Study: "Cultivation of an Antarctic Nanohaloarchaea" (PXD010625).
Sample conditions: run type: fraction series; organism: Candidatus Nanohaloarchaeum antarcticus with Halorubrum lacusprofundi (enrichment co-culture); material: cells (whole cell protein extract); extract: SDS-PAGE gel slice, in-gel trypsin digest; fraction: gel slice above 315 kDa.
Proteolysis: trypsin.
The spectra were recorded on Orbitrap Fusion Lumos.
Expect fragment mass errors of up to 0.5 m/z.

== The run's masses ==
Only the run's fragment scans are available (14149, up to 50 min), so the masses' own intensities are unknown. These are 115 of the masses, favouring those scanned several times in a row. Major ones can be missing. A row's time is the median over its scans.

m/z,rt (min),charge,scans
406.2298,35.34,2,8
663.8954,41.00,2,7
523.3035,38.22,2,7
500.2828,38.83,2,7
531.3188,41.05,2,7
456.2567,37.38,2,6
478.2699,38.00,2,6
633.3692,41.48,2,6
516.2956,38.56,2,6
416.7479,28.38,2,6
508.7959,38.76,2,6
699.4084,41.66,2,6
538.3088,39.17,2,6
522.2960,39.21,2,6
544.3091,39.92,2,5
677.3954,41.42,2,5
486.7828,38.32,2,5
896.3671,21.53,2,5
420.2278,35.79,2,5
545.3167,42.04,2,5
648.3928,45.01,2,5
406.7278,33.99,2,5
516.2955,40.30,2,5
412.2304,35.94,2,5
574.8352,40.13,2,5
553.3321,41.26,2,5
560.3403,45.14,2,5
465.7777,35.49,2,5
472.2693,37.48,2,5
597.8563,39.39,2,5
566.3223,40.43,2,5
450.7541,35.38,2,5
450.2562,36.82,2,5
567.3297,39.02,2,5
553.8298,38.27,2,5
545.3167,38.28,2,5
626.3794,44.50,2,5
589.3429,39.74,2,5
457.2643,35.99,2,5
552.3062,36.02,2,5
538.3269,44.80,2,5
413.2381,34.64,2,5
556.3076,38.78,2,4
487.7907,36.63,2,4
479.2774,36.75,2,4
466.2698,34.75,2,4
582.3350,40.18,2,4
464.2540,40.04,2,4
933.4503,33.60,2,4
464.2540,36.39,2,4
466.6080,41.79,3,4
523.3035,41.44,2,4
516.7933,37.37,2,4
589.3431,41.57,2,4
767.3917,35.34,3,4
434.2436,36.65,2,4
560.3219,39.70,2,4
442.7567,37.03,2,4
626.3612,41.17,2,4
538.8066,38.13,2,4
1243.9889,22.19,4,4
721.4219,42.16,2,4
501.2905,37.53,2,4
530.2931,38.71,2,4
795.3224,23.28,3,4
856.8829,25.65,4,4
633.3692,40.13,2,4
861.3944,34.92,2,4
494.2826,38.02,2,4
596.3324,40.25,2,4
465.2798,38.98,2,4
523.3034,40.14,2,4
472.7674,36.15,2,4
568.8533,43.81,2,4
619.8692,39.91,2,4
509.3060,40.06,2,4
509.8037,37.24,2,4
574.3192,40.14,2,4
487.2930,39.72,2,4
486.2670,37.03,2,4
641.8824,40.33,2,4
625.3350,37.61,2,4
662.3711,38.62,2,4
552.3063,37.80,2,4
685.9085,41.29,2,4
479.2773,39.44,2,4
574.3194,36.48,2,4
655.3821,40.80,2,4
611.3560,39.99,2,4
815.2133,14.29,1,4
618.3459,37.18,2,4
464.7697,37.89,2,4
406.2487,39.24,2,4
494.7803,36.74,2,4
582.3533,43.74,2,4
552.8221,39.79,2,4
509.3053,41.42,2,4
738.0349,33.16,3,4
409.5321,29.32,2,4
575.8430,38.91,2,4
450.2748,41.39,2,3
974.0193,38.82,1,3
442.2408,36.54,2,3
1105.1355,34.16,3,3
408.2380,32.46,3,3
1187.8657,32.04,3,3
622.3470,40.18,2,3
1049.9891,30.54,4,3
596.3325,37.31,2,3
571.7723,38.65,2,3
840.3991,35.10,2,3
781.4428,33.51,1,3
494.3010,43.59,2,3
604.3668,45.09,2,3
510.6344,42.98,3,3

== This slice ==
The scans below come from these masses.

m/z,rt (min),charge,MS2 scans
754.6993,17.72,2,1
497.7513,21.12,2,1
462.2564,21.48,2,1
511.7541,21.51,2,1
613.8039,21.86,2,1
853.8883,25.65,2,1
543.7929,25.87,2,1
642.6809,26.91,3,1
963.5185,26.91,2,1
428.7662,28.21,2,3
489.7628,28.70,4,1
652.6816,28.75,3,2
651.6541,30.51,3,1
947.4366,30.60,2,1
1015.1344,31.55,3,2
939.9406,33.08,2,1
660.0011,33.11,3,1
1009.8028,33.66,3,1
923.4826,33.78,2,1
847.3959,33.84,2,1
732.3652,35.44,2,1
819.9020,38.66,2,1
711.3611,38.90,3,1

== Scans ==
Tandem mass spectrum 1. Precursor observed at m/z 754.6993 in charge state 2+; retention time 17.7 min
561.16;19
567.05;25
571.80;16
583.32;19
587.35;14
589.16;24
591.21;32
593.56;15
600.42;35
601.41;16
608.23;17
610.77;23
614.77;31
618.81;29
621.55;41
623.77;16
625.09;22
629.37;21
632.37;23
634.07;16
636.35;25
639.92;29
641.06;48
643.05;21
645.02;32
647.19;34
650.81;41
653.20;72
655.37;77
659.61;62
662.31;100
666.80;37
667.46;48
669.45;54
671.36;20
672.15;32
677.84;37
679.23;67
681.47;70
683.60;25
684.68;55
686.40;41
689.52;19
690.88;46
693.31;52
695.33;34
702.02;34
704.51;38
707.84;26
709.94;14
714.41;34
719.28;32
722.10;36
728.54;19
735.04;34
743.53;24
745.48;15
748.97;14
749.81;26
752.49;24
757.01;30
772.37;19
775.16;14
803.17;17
Candidate peptides: unknown

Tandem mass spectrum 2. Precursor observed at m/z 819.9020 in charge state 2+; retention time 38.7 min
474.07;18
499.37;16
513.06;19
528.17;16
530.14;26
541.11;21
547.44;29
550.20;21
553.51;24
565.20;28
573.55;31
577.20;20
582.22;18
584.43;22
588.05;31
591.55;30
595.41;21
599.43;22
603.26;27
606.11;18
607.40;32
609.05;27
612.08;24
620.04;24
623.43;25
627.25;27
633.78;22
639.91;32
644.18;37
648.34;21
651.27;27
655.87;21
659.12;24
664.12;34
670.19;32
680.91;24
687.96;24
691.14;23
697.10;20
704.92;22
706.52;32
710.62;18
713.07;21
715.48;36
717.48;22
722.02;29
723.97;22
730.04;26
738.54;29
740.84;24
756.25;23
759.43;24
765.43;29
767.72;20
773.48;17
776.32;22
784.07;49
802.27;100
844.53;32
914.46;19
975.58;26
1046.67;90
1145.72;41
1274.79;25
Candidate peptides:
1. SNYEVAMEAAWLVR, probability 95%
What each peak is:
644.18  y5
715.48  y6 +A
844.53  y7 +E
975.58  y8 +M
1046.67  y9 +A
1145.72  y10 +V
1274.79  y11 +E
664.12  b6
573.55  y4 or y10++

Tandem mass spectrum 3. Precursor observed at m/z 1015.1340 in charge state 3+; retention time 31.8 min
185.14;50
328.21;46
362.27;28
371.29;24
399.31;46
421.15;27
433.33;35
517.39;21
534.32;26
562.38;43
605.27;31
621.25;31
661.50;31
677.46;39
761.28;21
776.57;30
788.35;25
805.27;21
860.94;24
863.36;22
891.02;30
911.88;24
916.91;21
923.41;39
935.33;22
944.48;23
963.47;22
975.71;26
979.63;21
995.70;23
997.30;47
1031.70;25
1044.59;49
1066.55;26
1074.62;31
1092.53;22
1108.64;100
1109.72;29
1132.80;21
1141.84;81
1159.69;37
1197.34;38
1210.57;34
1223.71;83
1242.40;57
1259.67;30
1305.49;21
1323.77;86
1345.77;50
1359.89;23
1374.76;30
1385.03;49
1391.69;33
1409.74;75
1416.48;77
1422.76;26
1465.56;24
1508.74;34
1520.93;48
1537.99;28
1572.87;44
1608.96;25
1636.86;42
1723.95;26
Candidate peptides:
1. IVDAYAEAMEEGKGAVSVDGQM[Oxidation]VDEATNK, probability 99%
What each peak is:
362.27  y3 +TNK
433.33  y4 +A
677.46  y6 +DE
776.57  y7 +V
923.41  y8 +M[Oxidation]
1108.64  y10 +GQ
1223.71  y11 +D
1409.74  y13 +SV
1508.74  y14 +V
1636.86  y16 +GA
911.88  y18++ +GK
1141.84  y22++
1416.48  y27++
944.48  y27+++
1465.56  y28++ +V
328.21  b3 +IVD
399.31  b4 +A
997.30  b20++
1031.70  y20-H2O++
1132.80  y22-H2O++
185.14  a2
371.29  a4
534.32  a5
562.38  y5 or b5
1391.69  y13-H2O or b27++
1109.72  y10 iso1

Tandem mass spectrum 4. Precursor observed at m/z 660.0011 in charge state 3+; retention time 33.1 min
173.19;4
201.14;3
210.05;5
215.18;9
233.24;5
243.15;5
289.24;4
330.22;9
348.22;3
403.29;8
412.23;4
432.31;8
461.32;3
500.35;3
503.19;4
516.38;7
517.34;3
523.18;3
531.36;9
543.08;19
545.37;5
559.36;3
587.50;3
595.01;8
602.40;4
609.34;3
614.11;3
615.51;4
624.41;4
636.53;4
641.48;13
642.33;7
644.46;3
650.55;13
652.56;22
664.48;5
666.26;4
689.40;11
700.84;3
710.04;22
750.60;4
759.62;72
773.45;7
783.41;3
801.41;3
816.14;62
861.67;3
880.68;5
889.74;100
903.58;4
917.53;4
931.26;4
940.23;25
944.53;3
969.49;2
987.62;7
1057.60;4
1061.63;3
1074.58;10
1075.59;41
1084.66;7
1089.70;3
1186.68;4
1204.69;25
Candidate peptides:
1. VTFIVDDRDVESAVAEGR, probability 99%
What each peak is:
432.31  y4
531.36  y5 +V
602.40  y6 +A
689.40  y7 +S
917.53  y9 +VE
595.01  y11++ +RD
652.56  y12++ +D
710.04  y13++ +D
759.62  y14++ +V
816.14  y15++ +I
889.74  y16++ +F
940.23  y17++ +T
201.14  b2 +VT
348.22  b3 +F
461.32  b4 +I
1061.63  b9
215.18  y2-NH3
330.22  b3-H2O
173.19  a2

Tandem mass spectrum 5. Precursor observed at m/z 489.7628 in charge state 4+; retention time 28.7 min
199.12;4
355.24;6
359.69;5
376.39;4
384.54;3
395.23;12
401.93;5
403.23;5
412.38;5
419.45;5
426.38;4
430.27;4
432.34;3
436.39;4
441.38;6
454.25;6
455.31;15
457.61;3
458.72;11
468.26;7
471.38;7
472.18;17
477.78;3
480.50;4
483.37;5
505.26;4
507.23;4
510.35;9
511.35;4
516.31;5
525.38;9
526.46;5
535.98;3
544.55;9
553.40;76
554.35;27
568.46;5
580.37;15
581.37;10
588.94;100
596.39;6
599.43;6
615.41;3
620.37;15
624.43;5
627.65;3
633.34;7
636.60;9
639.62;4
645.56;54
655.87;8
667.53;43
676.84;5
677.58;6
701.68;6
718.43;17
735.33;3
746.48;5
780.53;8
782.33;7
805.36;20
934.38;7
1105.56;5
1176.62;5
Candidate peptides:
1. AKAAIVILAGNESHADYGR, probability 99%
What each peak is:
395.23  y3 +YGR
510.35  y4 +D
718.43  y6 +HA
359.69  y6++
805.36  y7 +S
403.23  y7++
934.38  y8 +E
1105.56  y10 +GN
553.40  y10++
1176.62  y11 +A
588.94  y11++
645.56  y12++ +L
455.31  b5
667.53  b7 +VI
780.53  b8 +L
426.38  b9++ +A
544.55  y10-H2O++ or y10-NH3++
511.35  y4 iso1

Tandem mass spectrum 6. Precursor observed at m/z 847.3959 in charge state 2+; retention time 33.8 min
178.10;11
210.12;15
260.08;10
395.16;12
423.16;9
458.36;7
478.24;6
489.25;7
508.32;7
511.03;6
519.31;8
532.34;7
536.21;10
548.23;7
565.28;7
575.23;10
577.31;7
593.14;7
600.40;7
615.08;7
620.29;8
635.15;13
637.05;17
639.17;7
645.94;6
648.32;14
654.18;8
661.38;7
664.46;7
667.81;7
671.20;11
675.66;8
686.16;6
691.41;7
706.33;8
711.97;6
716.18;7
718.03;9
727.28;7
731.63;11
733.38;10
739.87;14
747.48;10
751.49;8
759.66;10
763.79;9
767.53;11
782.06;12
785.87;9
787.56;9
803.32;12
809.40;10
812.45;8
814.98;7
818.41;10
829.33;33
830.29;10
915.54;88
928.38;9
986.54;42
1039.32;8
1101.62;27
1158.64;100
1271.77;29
Candidate peptides:
1. GSDYLGDAPAVEALC[Carbamidomethyl]R, probability 99%
What each peak is:
519.31  y4
648.32  y5 +E
747.48  y6 +V
818.41  y7 +A
915.54  y8 +P
458.36  y8++
986.54  y9 +A
1101.62  y10 +D
1158.64  y11 +G
1271.77  y12 +L
718.03  y13++ +Y
260.08  b3 +GSD
423.16  b4 +Y
536.21  b5 +L
575.23  b6-H2O
395.16  a4
508.32  a5
565.28  a6

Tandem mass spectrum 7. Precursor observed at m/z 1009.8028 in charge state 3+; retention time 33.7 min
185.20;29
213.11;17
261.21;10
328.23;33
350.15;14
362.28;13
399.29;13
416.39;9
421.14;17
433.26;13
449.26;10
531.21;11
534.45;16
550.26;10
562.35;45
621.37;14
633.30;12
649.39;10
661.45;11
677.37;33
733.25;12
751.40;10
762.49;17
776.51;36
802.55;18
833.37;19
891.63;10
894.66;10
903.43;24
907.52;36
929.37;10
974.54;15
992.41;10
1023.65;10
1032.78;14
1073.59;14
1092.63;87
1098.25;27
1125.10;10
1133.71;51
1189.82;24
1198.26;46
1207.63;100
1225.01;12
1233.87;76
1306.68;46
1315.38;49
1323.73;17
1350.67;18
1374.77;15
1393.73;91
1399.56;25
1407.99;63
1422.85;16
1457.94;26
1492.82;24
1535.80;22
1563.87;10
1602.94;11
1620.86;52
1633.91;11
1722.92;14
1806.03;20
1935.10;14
Compared with scan 3, the neutral mass is about 15.99 Da lighter. The peaks in common include scan 3's b3, b4, y3, y4, y6 and y7. Moved by the same mass: that scan's y8 to 907.52, y10 to 1092.63, y11 to 1207.63, y13 to 1393.73, y14 to 1492.82.
Candidate peptides:
1. IVDAYAEAMEEGKGAVSVDGQMVDEATNK, probability 99%
What each peak is:
261.21  y2 +NK
362.28  y3 +T
433.26  y4 +A
677.37  y6 +DE
776.51  y7 +V
907.52  y8 +M
1092.63  y10 +GQ
1207.63  y11 +D
1306.68  y12 +V
1393.73  y13 +S
1492.82  y14 +V
1563.87  y15 +A
1620.86  y16 +G
1806.03  y18 +GK
903.43  y18++
1935.10  y19 +E
1032.78  y20++ +E
1098.25  y21++ +M
1133.71  y22++ +A
1198.26  y23++ +E
1315.38  y25++ +YA
1350.67  y26++ +A
1407.99  y27++ +D
1457.94  y28++ +V
213.11  b2 +IV
328.23  b3 +D
399.29  b4 +A
633.30  b6 +YA
762.49  b7 +E
833.37  b8 +A
733.25  b14++
1535.80  b15 +A
416.39  y4-NH3
894.66  y18-H2O++
1023.65  y20-H2O++
185.20  a2
562.35  y5 or b5
1233.87  y24++ or b24++

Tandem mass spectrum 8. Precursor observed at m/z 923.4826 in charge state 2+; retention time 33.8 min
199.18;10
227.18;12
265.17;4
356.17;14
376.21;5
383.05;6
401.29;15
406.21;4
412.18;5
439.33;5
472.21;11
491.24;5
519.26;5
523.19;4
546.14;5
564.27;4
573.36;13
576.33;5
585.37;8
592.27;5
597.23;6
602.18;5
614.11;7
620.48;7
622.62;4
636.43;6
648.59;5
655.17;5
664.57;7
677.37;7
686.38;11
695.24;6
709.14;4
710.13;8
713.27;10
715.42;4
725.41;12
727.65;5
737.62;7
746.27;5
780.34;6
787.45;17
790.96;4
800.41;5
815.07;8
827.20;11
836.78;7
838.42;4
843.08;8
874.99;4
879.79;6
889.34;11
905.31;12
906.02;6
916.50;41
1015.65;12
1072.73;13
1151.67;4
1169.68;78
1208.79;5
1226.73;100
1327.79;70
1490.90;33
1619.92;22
Candidate peptides:
1. ILEYTGPGVE[Methyl]SLTAPER, probability 40%
What each peak is:
401.29  y3 +PER
472.21  y4 +A
573.36  y5 +T
686.38  y6 +L
916.50  y8 +E[Methyl]S
1015.65  y9 +V
1072.73  y10 +G
1169.68  y11 +P
585.37  y11++
1226.73  y12 +G
614.11  y12++
1327.79  y13 +T
664.57  y13++
1490.90  y14 +Y
1619.92  y15 +E
227.18  b2 +IL
356.17  b3 +E
519.26  b4 +Y
620.48  b5 +T
677.37  b6 +G
1151.67  y11-H2O
1208.79  y12-H2O
199.18  a2
491.24  a4
592.27  a5

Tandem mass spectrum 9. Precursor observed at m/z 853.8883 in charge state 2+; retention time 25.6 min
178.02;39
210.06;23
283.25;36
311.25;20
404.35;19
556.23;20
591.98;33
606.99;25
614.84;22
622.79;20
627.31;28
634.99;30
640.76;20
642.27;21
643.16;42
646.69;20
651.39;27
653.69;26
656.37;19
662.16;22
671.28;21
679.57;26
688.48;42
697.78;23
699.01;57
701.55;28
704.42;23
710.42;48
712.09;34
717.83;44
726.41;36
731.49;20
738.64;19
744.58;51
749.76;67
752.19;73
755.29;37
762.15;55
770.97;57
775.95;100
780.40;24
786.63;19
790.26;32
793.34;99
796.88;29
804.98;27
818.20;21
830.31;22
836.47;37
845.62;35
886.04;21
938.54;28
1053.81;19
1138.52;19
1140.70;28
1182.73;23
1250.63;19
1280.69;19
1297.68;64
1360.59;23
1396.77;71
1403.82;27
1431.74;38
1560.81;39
Candidate peptides:
1. FYVDEDRQSYGAEK, probability 99%
What each peak is:
404.35  y4
938.54  y8
1182.73  y10 +ED
591.98  y10++
1297.68  y11 +D
1396.77  y12 +V
699.01  y12++
780.40  y13++ +Y
311.25  b2 +FY
1140.70  b9
1360.59  b11 +YG
1431.74  b12 +A
1560.81  b13 +E
1280.69  y11-NH3
283.25  a2
1053.81  y9 or b8

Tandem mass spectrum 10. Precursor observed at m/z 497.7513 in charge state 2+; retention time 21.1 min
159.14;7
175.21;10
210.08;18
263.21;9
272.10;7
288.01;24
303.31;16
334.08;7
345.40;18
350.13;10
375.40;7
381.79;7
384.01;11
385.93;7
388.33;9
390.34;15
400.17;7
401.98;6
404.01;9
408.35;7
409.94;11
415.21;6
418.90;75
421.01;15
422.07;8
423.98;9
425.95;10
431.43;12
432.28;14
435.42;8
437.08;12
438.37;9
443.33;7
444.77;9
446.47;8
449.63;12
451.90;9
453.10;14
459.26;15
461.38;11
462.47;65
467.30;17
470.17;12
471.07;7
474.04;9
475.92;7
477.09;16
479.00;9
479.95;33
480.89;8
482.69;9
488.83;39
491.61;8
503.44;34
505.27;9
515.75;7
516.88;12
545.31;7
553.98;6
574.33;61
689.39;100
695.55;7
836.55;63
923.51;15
Candidate peptides:
1. ASFDAAEKR, probability 99%
What each peak is:
175.21  y1 +R
303.31  y2 +K
432.28  y3 +E
503.44  y4 +A
574.33  y5 +A
689.39  y6 +D
345.40  y6++
836.55  y7 +F
418.90  y7++
923.51  y8 +S
462.47  y8++
159.14  b2 +AS
415.21  y3-NH3
545.31  b6-H2O
488.83  parent-H2O++

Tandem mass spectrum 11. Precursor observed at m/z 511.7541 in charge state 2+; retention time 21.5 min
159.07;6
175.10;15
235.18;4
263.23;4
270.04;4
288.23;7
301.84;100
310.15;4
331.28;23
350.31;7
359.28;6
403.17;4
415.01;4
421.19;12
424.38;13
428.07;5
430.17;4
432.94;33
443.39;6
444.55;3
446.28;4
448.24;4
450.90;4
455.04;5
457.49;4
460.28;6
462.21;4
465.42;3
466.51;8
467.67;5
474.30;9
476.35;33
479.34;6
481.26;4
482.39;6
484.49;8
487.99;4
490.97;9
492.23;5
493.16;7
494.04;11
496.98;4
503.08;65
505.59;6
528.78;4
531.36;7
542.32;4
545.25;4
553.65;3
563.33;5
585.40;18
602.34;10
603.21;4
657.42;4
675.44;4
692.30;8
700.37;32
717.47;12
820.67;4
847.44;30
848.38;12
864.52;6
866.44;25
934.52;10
Candidate peptides:
1. ASFDAAERR, probability 99%
What each peak is:
175.10  y1 +R
331.28  y2 +R
460.28  y3 +E
531.36  y4 +A
602.34  y5 +A
301.84  y5++
717.47  y6 +D
864.52  y7 +F
432.94  y7++
476.35  y8++ +S
159.07  b2 +AS
421.19  b4 +FD
492.23  b5 +A
563.33  b6 +A
692.30  b7 +E
585.40  y5-NH3
700.37  y6-NH3
847.44  y7-NH3
934.52  y8-NH3
288.23  b3-H2O
403.17  b4-H2O
474.30  b5-H2O
545.25  b6-H2O
503.08  parent-H2O++
603.21  y5 iso1

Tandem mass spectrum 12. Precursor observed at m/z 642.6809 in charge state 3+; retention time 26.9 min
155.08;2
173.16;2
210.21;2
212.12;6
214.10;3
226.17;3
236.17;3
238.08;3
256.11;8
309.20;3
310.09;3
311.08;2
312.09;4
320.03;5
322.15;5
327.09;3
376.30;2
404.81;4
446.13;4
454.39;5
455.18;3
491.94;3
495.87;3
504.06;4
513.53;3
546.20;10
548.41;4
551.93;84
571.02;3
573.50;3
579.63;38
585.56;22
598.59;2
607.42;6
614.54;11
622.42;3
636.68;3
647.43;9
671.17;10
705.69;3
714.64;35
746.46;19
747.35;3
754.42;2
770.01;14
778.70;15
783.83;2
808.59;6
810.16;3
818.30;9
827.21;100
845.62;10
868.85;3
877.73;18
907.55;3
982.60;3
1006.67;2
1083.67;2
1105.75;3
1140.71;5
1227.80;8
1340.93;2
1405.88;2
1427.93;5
Candidate peptides:
1. ATTPQSLSGTHVVVTAGATK, probability 99%
What each peak is:
376.30  y4
548.41  y6 +TA
647.43  y7 +V
746.46  y8 +V
845.62  y9 +V
982.60  y10 +H
491.94  y10++
1083.67  y11 +T
1140.71  y12 +G
571.02  y12++
1227.80  y13 +S
614.54  y13++
1340.93  y14 +L
671.17  y14++
1427.93  y15 +S
714.64  y15++
778.70  y16++ +Q
827.21  y17++ +P
551.93  y17+++
877.73  y18++ +T
585.56  y18+++
173.16  b2 +AT
818.30  y17-H2O++
579.63  y18-H2O+++
155.08  b2-H2O
256.11  b3-H2O
747.35  y8 iso1

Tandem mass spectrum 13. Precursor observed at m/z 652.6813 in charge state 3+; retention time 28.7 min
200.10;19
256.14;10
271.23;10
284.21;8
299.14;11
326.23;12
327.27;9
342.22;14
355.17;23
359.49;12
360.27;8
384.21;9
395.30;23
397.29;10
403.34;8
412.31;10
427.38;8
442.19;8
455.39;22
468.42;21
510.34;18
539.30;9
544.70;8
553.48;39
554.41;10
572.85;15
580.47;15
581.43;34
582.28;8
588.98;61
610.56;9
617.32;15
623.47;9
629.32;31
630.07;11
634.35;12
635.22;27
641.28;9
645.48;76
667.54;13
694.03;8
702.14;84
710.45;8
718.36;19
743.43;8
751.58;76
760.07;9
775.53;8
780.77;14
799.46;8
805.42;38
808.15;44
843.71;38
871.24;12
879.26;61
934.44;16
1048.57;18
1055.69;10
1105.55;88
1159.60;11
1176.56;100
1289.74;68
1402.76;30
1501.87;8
Same neutral mass as scan 5, at another charge and at about the same time. Recurring here: that scan's y7, y7++, y8, y10, y10++, y11, y11++ and y12++.
Candidate peptides:
1. AKAAIVILAGNESHADYGR, probability 99%
What each peak is:
395.30  y3 +YGR
510.34  y4 +D
581.43  y5 +A
718.36  y6 +H
805.42  y7 +S
403.34  y7++
934.44  y8 +E
1048.57  y9 +N
1105.55  y10 +G
553.48  y10++
1176.56  y11 +A
588.98  y11++
1289.74  y12 +L
645.48  y12++
1402.76  y13 +I
702.14  y13++
1501.87  y14 +V
751.58  y14++
808.15  y15++ +I
539.30  y15+++
843.71  y16++ +A
879.26  y17++ +A
629.32  y18+++ +K
200.10  b2 +AK
271.23  b3 +A
342.22  b4 +A
455.39  b5 +I
667.54  b7 +VI
1159.60  y11-NH3
427.38  a5
582.28  y5 iso1

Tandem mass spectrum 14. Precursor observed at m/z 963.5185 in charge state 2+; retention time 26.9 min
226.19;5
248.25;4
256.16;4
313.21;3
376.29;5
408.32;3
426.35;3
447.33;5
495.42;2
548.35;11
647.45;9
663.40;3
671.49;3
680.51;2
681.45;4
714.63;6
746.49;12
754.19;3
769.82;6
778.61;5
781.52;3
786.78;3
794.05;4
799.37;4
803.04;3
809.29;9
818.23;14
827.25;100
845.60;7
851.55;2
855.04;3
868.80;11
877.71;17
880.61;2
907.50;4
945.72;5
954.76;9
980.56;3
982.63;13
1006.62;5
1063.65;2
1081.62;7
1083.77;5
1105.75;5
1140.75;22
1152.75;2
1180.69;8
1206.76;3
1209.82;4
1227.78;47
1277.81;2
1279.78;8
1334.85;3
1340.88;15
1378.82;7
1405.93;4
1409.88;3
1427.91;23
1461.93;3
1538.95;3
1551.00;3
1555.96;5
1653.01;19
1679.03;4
Same neutral mass as scan 12, at another charge and at about the same time. Shared peaks include scan 12's y12, y13, y14, y15, y15++, y16++, y17++ and y18++.
Candidate peptides:
1. ATTPQSLSGTHVVVTAGATK, probability 99%
What each peak is:
248.25  y2 +TK
376.29  y4 +GA
447.33  y5 +A
548.35  y6 +T
647.45  y7 +V
746.49  y8 +V
845.60  y9 +V
982.63  y10 +H
1083.77  y11 +T
1140.75  y12 +G
1227.78  y13 +S
1340.88  y14 +L
1427.91  y15 +S
714.63  y15++
1555.96  y16 +Q
778.61  y16++
1653.01  y17 +P
827.25  y17++
877.71  y18++ +T
1081.62  b11
1180.69  b12 +V
1279.78  b13 +V
1378.82  b14 +V
1551.00  b16 +TA
1679.03  b18 +GA
1209.82  y13-H2O
1409.88  y15-H2O
1538.95  y16-NH3
818.23  y17-H2O++
868.80  y18-H2O++
256.16  b3-H2O
681.45  b7-H2O
1063.65  b11-H2O
1461.93  b15-H2O
671.49  a7
1152.75  a12
954.76  parent-H2O++

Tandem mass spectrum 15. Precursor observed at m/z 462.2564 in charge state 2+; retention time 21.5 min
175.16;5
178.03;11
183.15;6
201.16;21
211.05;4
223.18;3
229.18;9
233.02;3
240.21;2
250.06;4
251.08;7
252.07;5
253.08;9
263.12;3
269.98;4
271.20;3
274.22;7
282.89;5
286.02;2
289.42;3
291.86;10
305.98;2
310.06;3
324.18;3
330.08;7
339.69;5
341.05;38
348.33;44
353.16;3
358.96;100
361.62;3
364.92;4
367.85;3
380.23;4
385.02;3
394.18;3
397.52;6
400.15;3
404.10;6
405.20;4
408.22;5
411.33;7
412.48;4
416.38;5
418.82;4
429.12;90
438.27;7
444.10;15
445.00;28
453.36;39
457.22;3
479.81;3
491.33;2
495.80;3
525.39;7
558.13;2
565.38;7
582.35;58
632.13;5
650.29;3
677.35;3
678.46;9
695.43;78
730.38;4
Candidate peptides:
1. EVLGNHVR, probability 99%
What each peak is:
175.16  y1 +R
274.22  y2 +V
411.33  y3 +H
525.39  y4 +N
582.35  y5 +G
291.86  y5++
695.43  y6 +L
348.33  y6++
229.18  b2 +EV
650.29  b6
678.46  y6-NH3
324.18  b3-H2O
201.16  a2
453.36  parent-H2O++

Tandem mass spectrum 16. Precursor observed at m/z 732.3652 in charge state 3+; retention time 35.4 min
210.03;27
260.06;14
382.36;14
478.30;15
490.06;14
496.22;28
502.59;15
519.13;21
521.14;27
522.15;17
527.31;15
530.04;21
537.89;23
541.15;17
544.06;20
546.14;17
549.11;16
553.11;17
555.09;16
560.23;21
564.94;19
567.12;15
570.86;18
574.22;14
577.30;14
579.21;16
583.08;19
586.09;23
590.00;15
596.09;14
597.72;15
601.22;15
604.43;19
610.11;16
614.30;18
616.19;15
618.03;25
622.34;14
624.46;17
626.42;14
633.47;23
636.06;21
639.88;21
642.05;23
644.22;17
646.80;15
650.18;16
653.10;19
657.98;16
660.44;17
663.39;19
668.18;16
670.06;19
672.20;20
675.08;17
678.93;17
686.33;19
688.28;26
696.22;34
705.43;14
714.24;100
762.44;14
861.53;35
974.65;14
Candidate peptides: none found

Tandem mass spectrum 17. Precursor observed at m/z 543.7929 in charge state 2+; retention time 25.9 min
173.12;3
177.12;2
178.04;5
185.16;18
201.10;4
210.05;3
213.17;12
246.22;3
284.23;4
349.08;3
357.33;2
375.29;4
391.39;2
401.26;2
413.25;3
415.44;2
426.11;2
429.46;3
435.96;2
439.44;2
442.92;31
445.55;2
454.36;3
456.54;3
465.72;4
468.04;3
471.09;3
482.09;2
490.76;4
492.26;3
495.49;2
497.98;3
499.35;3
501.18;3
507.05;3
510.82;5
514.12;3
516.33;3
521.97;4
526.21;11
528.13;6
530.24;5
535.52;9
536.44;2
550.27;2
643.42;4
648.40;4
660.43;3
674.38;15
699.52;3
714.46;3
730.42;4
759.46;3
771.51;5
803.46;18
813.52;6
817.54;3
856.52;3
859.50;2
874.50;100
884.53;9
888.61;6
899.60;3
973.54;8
Candidate peptides:
1. LVAEEGIEAR, probability 95%
What each peak is:
246.22  y2 +AR
375.29  y3 +E
674.38  y6 +EGI
803.46  y7 +E
874.50  y8 +A
973.54  y9 +V
213.17  b2 +LV
284.23  b3 +A
413.25  b4 +E
856.52  y8-H2O
185.16  a2
813.52  a8
884.53  a9
535.52  parent-NH3++

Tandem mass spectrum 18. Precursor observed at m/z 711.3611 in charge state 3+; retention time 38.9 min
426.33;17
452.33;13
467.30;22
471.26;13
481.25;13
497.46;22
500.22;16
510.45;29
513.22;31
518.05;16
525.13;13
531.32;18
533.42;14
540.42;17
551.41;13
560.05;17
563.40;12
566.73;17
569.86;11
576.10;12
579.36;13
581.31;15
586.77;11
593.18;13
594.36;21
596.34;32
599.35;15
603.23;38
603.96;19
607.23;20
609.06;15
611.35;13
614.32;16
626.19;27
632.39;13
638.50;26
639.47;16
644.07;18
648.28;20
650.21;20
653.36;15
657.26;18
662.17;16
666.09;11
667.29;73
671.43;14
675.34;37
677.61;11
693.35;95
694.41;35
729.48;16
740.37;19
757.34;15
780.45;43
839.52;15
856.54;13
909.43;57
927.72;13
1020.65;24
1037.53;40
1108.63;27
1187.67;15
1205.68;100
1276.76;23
Candidate peptides:
1. EMGNVLLVAPAQEIAEYER, probability 99%
What each peak is:
467.30  y3 +YER
596.34  y4 +E
667.29  y5 +A
780.45  y6 +I
909.43  y7 +E
1037.53  y8 +Q
1108.63  y9 +A
1205.68  y10 +P
603.23  y10++
1276.76  y11 +A
531.32  b5
856.54  b8 +LLV
579.36  y4-NH3
839.52  b8-NH3
729.48  a7
513.22  b10++ or b5-H2O

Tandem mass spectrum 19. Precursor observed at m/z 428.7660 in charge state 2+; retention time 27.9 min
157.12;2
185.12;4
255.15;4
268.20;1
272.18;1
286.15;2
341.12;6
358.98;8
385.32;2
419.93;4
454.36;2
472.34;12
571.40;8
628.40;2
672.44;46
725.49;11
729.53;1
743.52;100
Candidate peptides: no confident match

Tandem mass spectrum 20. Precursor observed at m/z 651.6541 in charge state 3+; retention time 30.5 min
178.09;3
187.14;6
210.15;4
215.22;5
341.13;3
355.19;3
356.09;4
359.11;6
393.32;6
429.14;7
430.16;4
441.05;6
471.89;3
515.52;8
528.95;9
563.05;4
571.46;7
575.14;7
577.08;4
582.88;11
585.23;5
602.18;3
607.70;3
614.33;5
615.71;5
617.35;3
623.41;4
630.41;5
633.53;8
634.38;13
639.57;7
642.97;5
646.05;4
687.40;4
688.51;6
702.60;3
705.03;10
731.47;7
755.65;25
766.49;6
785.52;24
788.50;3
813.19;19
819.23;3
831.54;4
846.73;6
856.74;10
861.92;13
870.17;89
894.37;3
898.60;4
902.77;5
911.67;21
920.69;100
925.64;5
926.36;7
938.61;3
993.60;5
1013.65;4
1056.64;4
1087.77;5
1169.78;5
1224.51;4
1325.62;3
Candidate peptides:
1. ITNDTMQRFDTDQLVR, probability 99%
What each peak is:
515.52  y4
630.41  y5 +D
731.47  y6 +T
993.60  y8 +FD
639.57  y10++ +QR
705.03  y11++ +M
755.65  y12++ +T
813.19  y13++ +D
870.17  y14++ +N
920.69  y15++ +T
215.22  b2 +IT
911.67  y15-H2O++
187.14  a2

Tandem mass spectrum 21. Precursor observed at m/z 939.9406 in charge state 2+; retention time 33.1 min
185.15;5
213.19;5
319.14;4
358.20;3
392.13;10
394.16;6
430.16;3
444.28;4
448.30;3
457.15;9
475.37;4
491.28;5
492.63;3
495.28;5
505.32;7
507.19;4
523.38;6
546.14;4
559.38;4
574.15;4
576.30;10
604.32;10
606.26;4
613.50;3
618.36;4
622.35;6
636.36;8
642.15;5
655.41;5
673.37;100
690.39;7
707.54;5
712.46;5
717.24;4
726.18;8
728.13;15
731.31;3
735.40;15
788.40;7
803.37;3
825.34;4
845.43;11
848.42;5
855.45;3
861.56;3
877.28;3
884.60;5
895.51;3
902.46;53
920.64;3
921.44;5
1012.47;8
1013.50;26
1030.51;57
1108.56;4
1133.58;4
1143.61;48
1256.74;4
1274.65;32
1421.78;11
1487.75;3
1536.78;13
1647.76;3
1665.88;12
Candidate peptides:
1. VIEDFMIQGGDPQESGR via the M+1 peak, probability 99%
What each peak is:
319.14  y3 +SGR
448.30  y4 +E
576.30  y5 +Q
673.37  y6 +P
788.40  y7 +D
845.43  y8 +G
902.46  y9 +G
1030.51  y10 +Q
1143.61  y11 +I
1274.65  y12 +M
1421.78  y13 +F
1536.78  y14 +D
1665.88  y15 +E
213.19  b2 +VI
457.15  b4 +ED
604.32  b5 +F
735.40  b6 +M
848.42  b7 +I
430.16  y4-H2O
559.38  y5-NH3
655.41  y6-H2O
1012.47  y10-H2O
1013.50  y10-NH3
1256.74  y12-H2O
1647.76  y15-H2O
717.24  b6-H2O
185.15  a2
707.54  a6

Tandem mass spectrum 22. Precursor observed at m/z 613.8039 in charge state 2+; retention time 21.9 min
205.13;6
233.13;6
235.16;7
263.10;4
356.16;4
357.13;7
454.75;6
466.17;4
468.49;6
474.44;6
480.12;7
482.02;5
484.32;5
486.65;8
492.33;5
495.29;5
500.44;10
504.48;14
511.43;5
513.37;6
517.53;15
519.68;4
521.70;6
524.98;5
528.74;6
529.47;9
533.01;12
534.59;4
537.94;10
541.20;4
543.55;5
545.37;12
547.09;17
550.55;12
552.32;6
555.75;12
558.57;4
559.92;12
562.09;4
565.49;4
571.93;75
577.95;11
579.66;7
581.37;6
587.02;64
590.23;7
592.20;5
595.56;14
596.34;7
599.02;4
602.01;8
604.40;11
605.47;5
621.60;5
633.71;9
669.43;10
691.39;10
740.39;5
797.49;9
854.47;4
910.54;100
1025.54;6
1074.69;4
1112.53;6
Candidate peptides: unknown

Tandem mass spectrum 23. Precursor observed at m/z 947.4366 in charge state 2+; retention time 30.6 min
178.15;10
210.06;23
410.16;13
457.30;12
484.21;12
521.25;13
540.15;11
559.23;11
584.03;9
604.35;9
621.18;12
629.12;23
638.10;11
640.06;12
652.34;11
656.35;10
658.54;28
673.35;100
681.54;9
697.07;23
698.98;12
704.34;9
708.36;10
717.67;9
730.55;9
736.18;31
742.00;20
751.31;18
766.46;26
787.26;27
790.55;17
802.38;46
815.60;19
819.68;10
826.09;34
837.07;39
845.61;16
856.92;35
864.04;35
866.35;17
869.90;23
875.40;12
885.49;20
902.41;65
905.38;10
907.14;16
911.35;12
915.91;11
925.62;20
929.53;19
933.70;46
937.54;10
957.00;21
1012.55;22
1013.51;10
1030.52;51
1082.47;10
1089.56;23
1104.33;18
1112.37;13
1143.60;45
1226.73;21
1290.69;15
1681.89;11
Candidate peptides:
1. VIEDFM[Oxidation]IQGGDPQESGR, probability 99%
What each peak is:
673.35  y6
902.41  y9 +GGD
1030.52  y10 +Q
1143.60  y11 +I
1290.69  y12 +M[Oxidation]
457.30  b4
604.35  b5 +F
751.31  b6 +M[Oxidation]
559.23  y5-NH3
656.35  y6-NH3
1089.56  b10-NH3

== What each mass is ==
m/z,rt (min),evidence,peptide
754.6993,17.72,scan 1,no label
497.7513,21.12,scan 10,ASFDAAEKR
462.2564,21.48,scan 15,EVLGNHVR
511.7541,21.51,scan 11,ASFDAAERR
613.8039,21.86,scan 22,no label
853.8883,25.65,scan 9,FYVDEDRQSYGAEK
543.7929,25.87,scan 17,LVAEEGIEAR
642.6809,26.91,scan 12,ATTPQSLSGTHVVVTAGATK
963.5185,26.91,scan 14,ATTPQSLSGTHVVVTAGATK
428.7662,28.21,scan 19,no label
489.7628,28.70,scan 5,AKAAIVILAGNESHADYGR
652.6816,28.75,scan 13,AKAAIVILAGNESHADYGR
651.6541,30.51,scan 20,ITNDTMQRFDTDQLVR
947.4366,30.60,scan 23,VIEDFM[Oxidation]IQGGDPQESGR
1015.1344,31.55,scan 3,IVDAYAEAMEEGKGAVSVDGQM[Oxidation]VDEATNK
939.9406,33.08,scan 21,VIEDFMIQGGDPQESGR via the M+1 peak
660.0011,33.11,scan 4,VTFIVDDRDVESAVAEGR
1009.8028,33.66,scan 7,IVDAYAEAMEEGKGAVSVDGQMVDEATNK
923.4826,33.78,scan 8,ILEYTGPGVE[Methyl]SLTAPER (only a guess)
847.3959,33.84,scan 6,GSDYLGDAPAVEALC[Carbamidomethyl]R
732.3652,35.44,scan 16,no label
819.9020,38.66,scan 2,SNYEVAMEAAWLVR
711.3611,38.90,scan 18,EMGNVLLVAPAQEIAEYER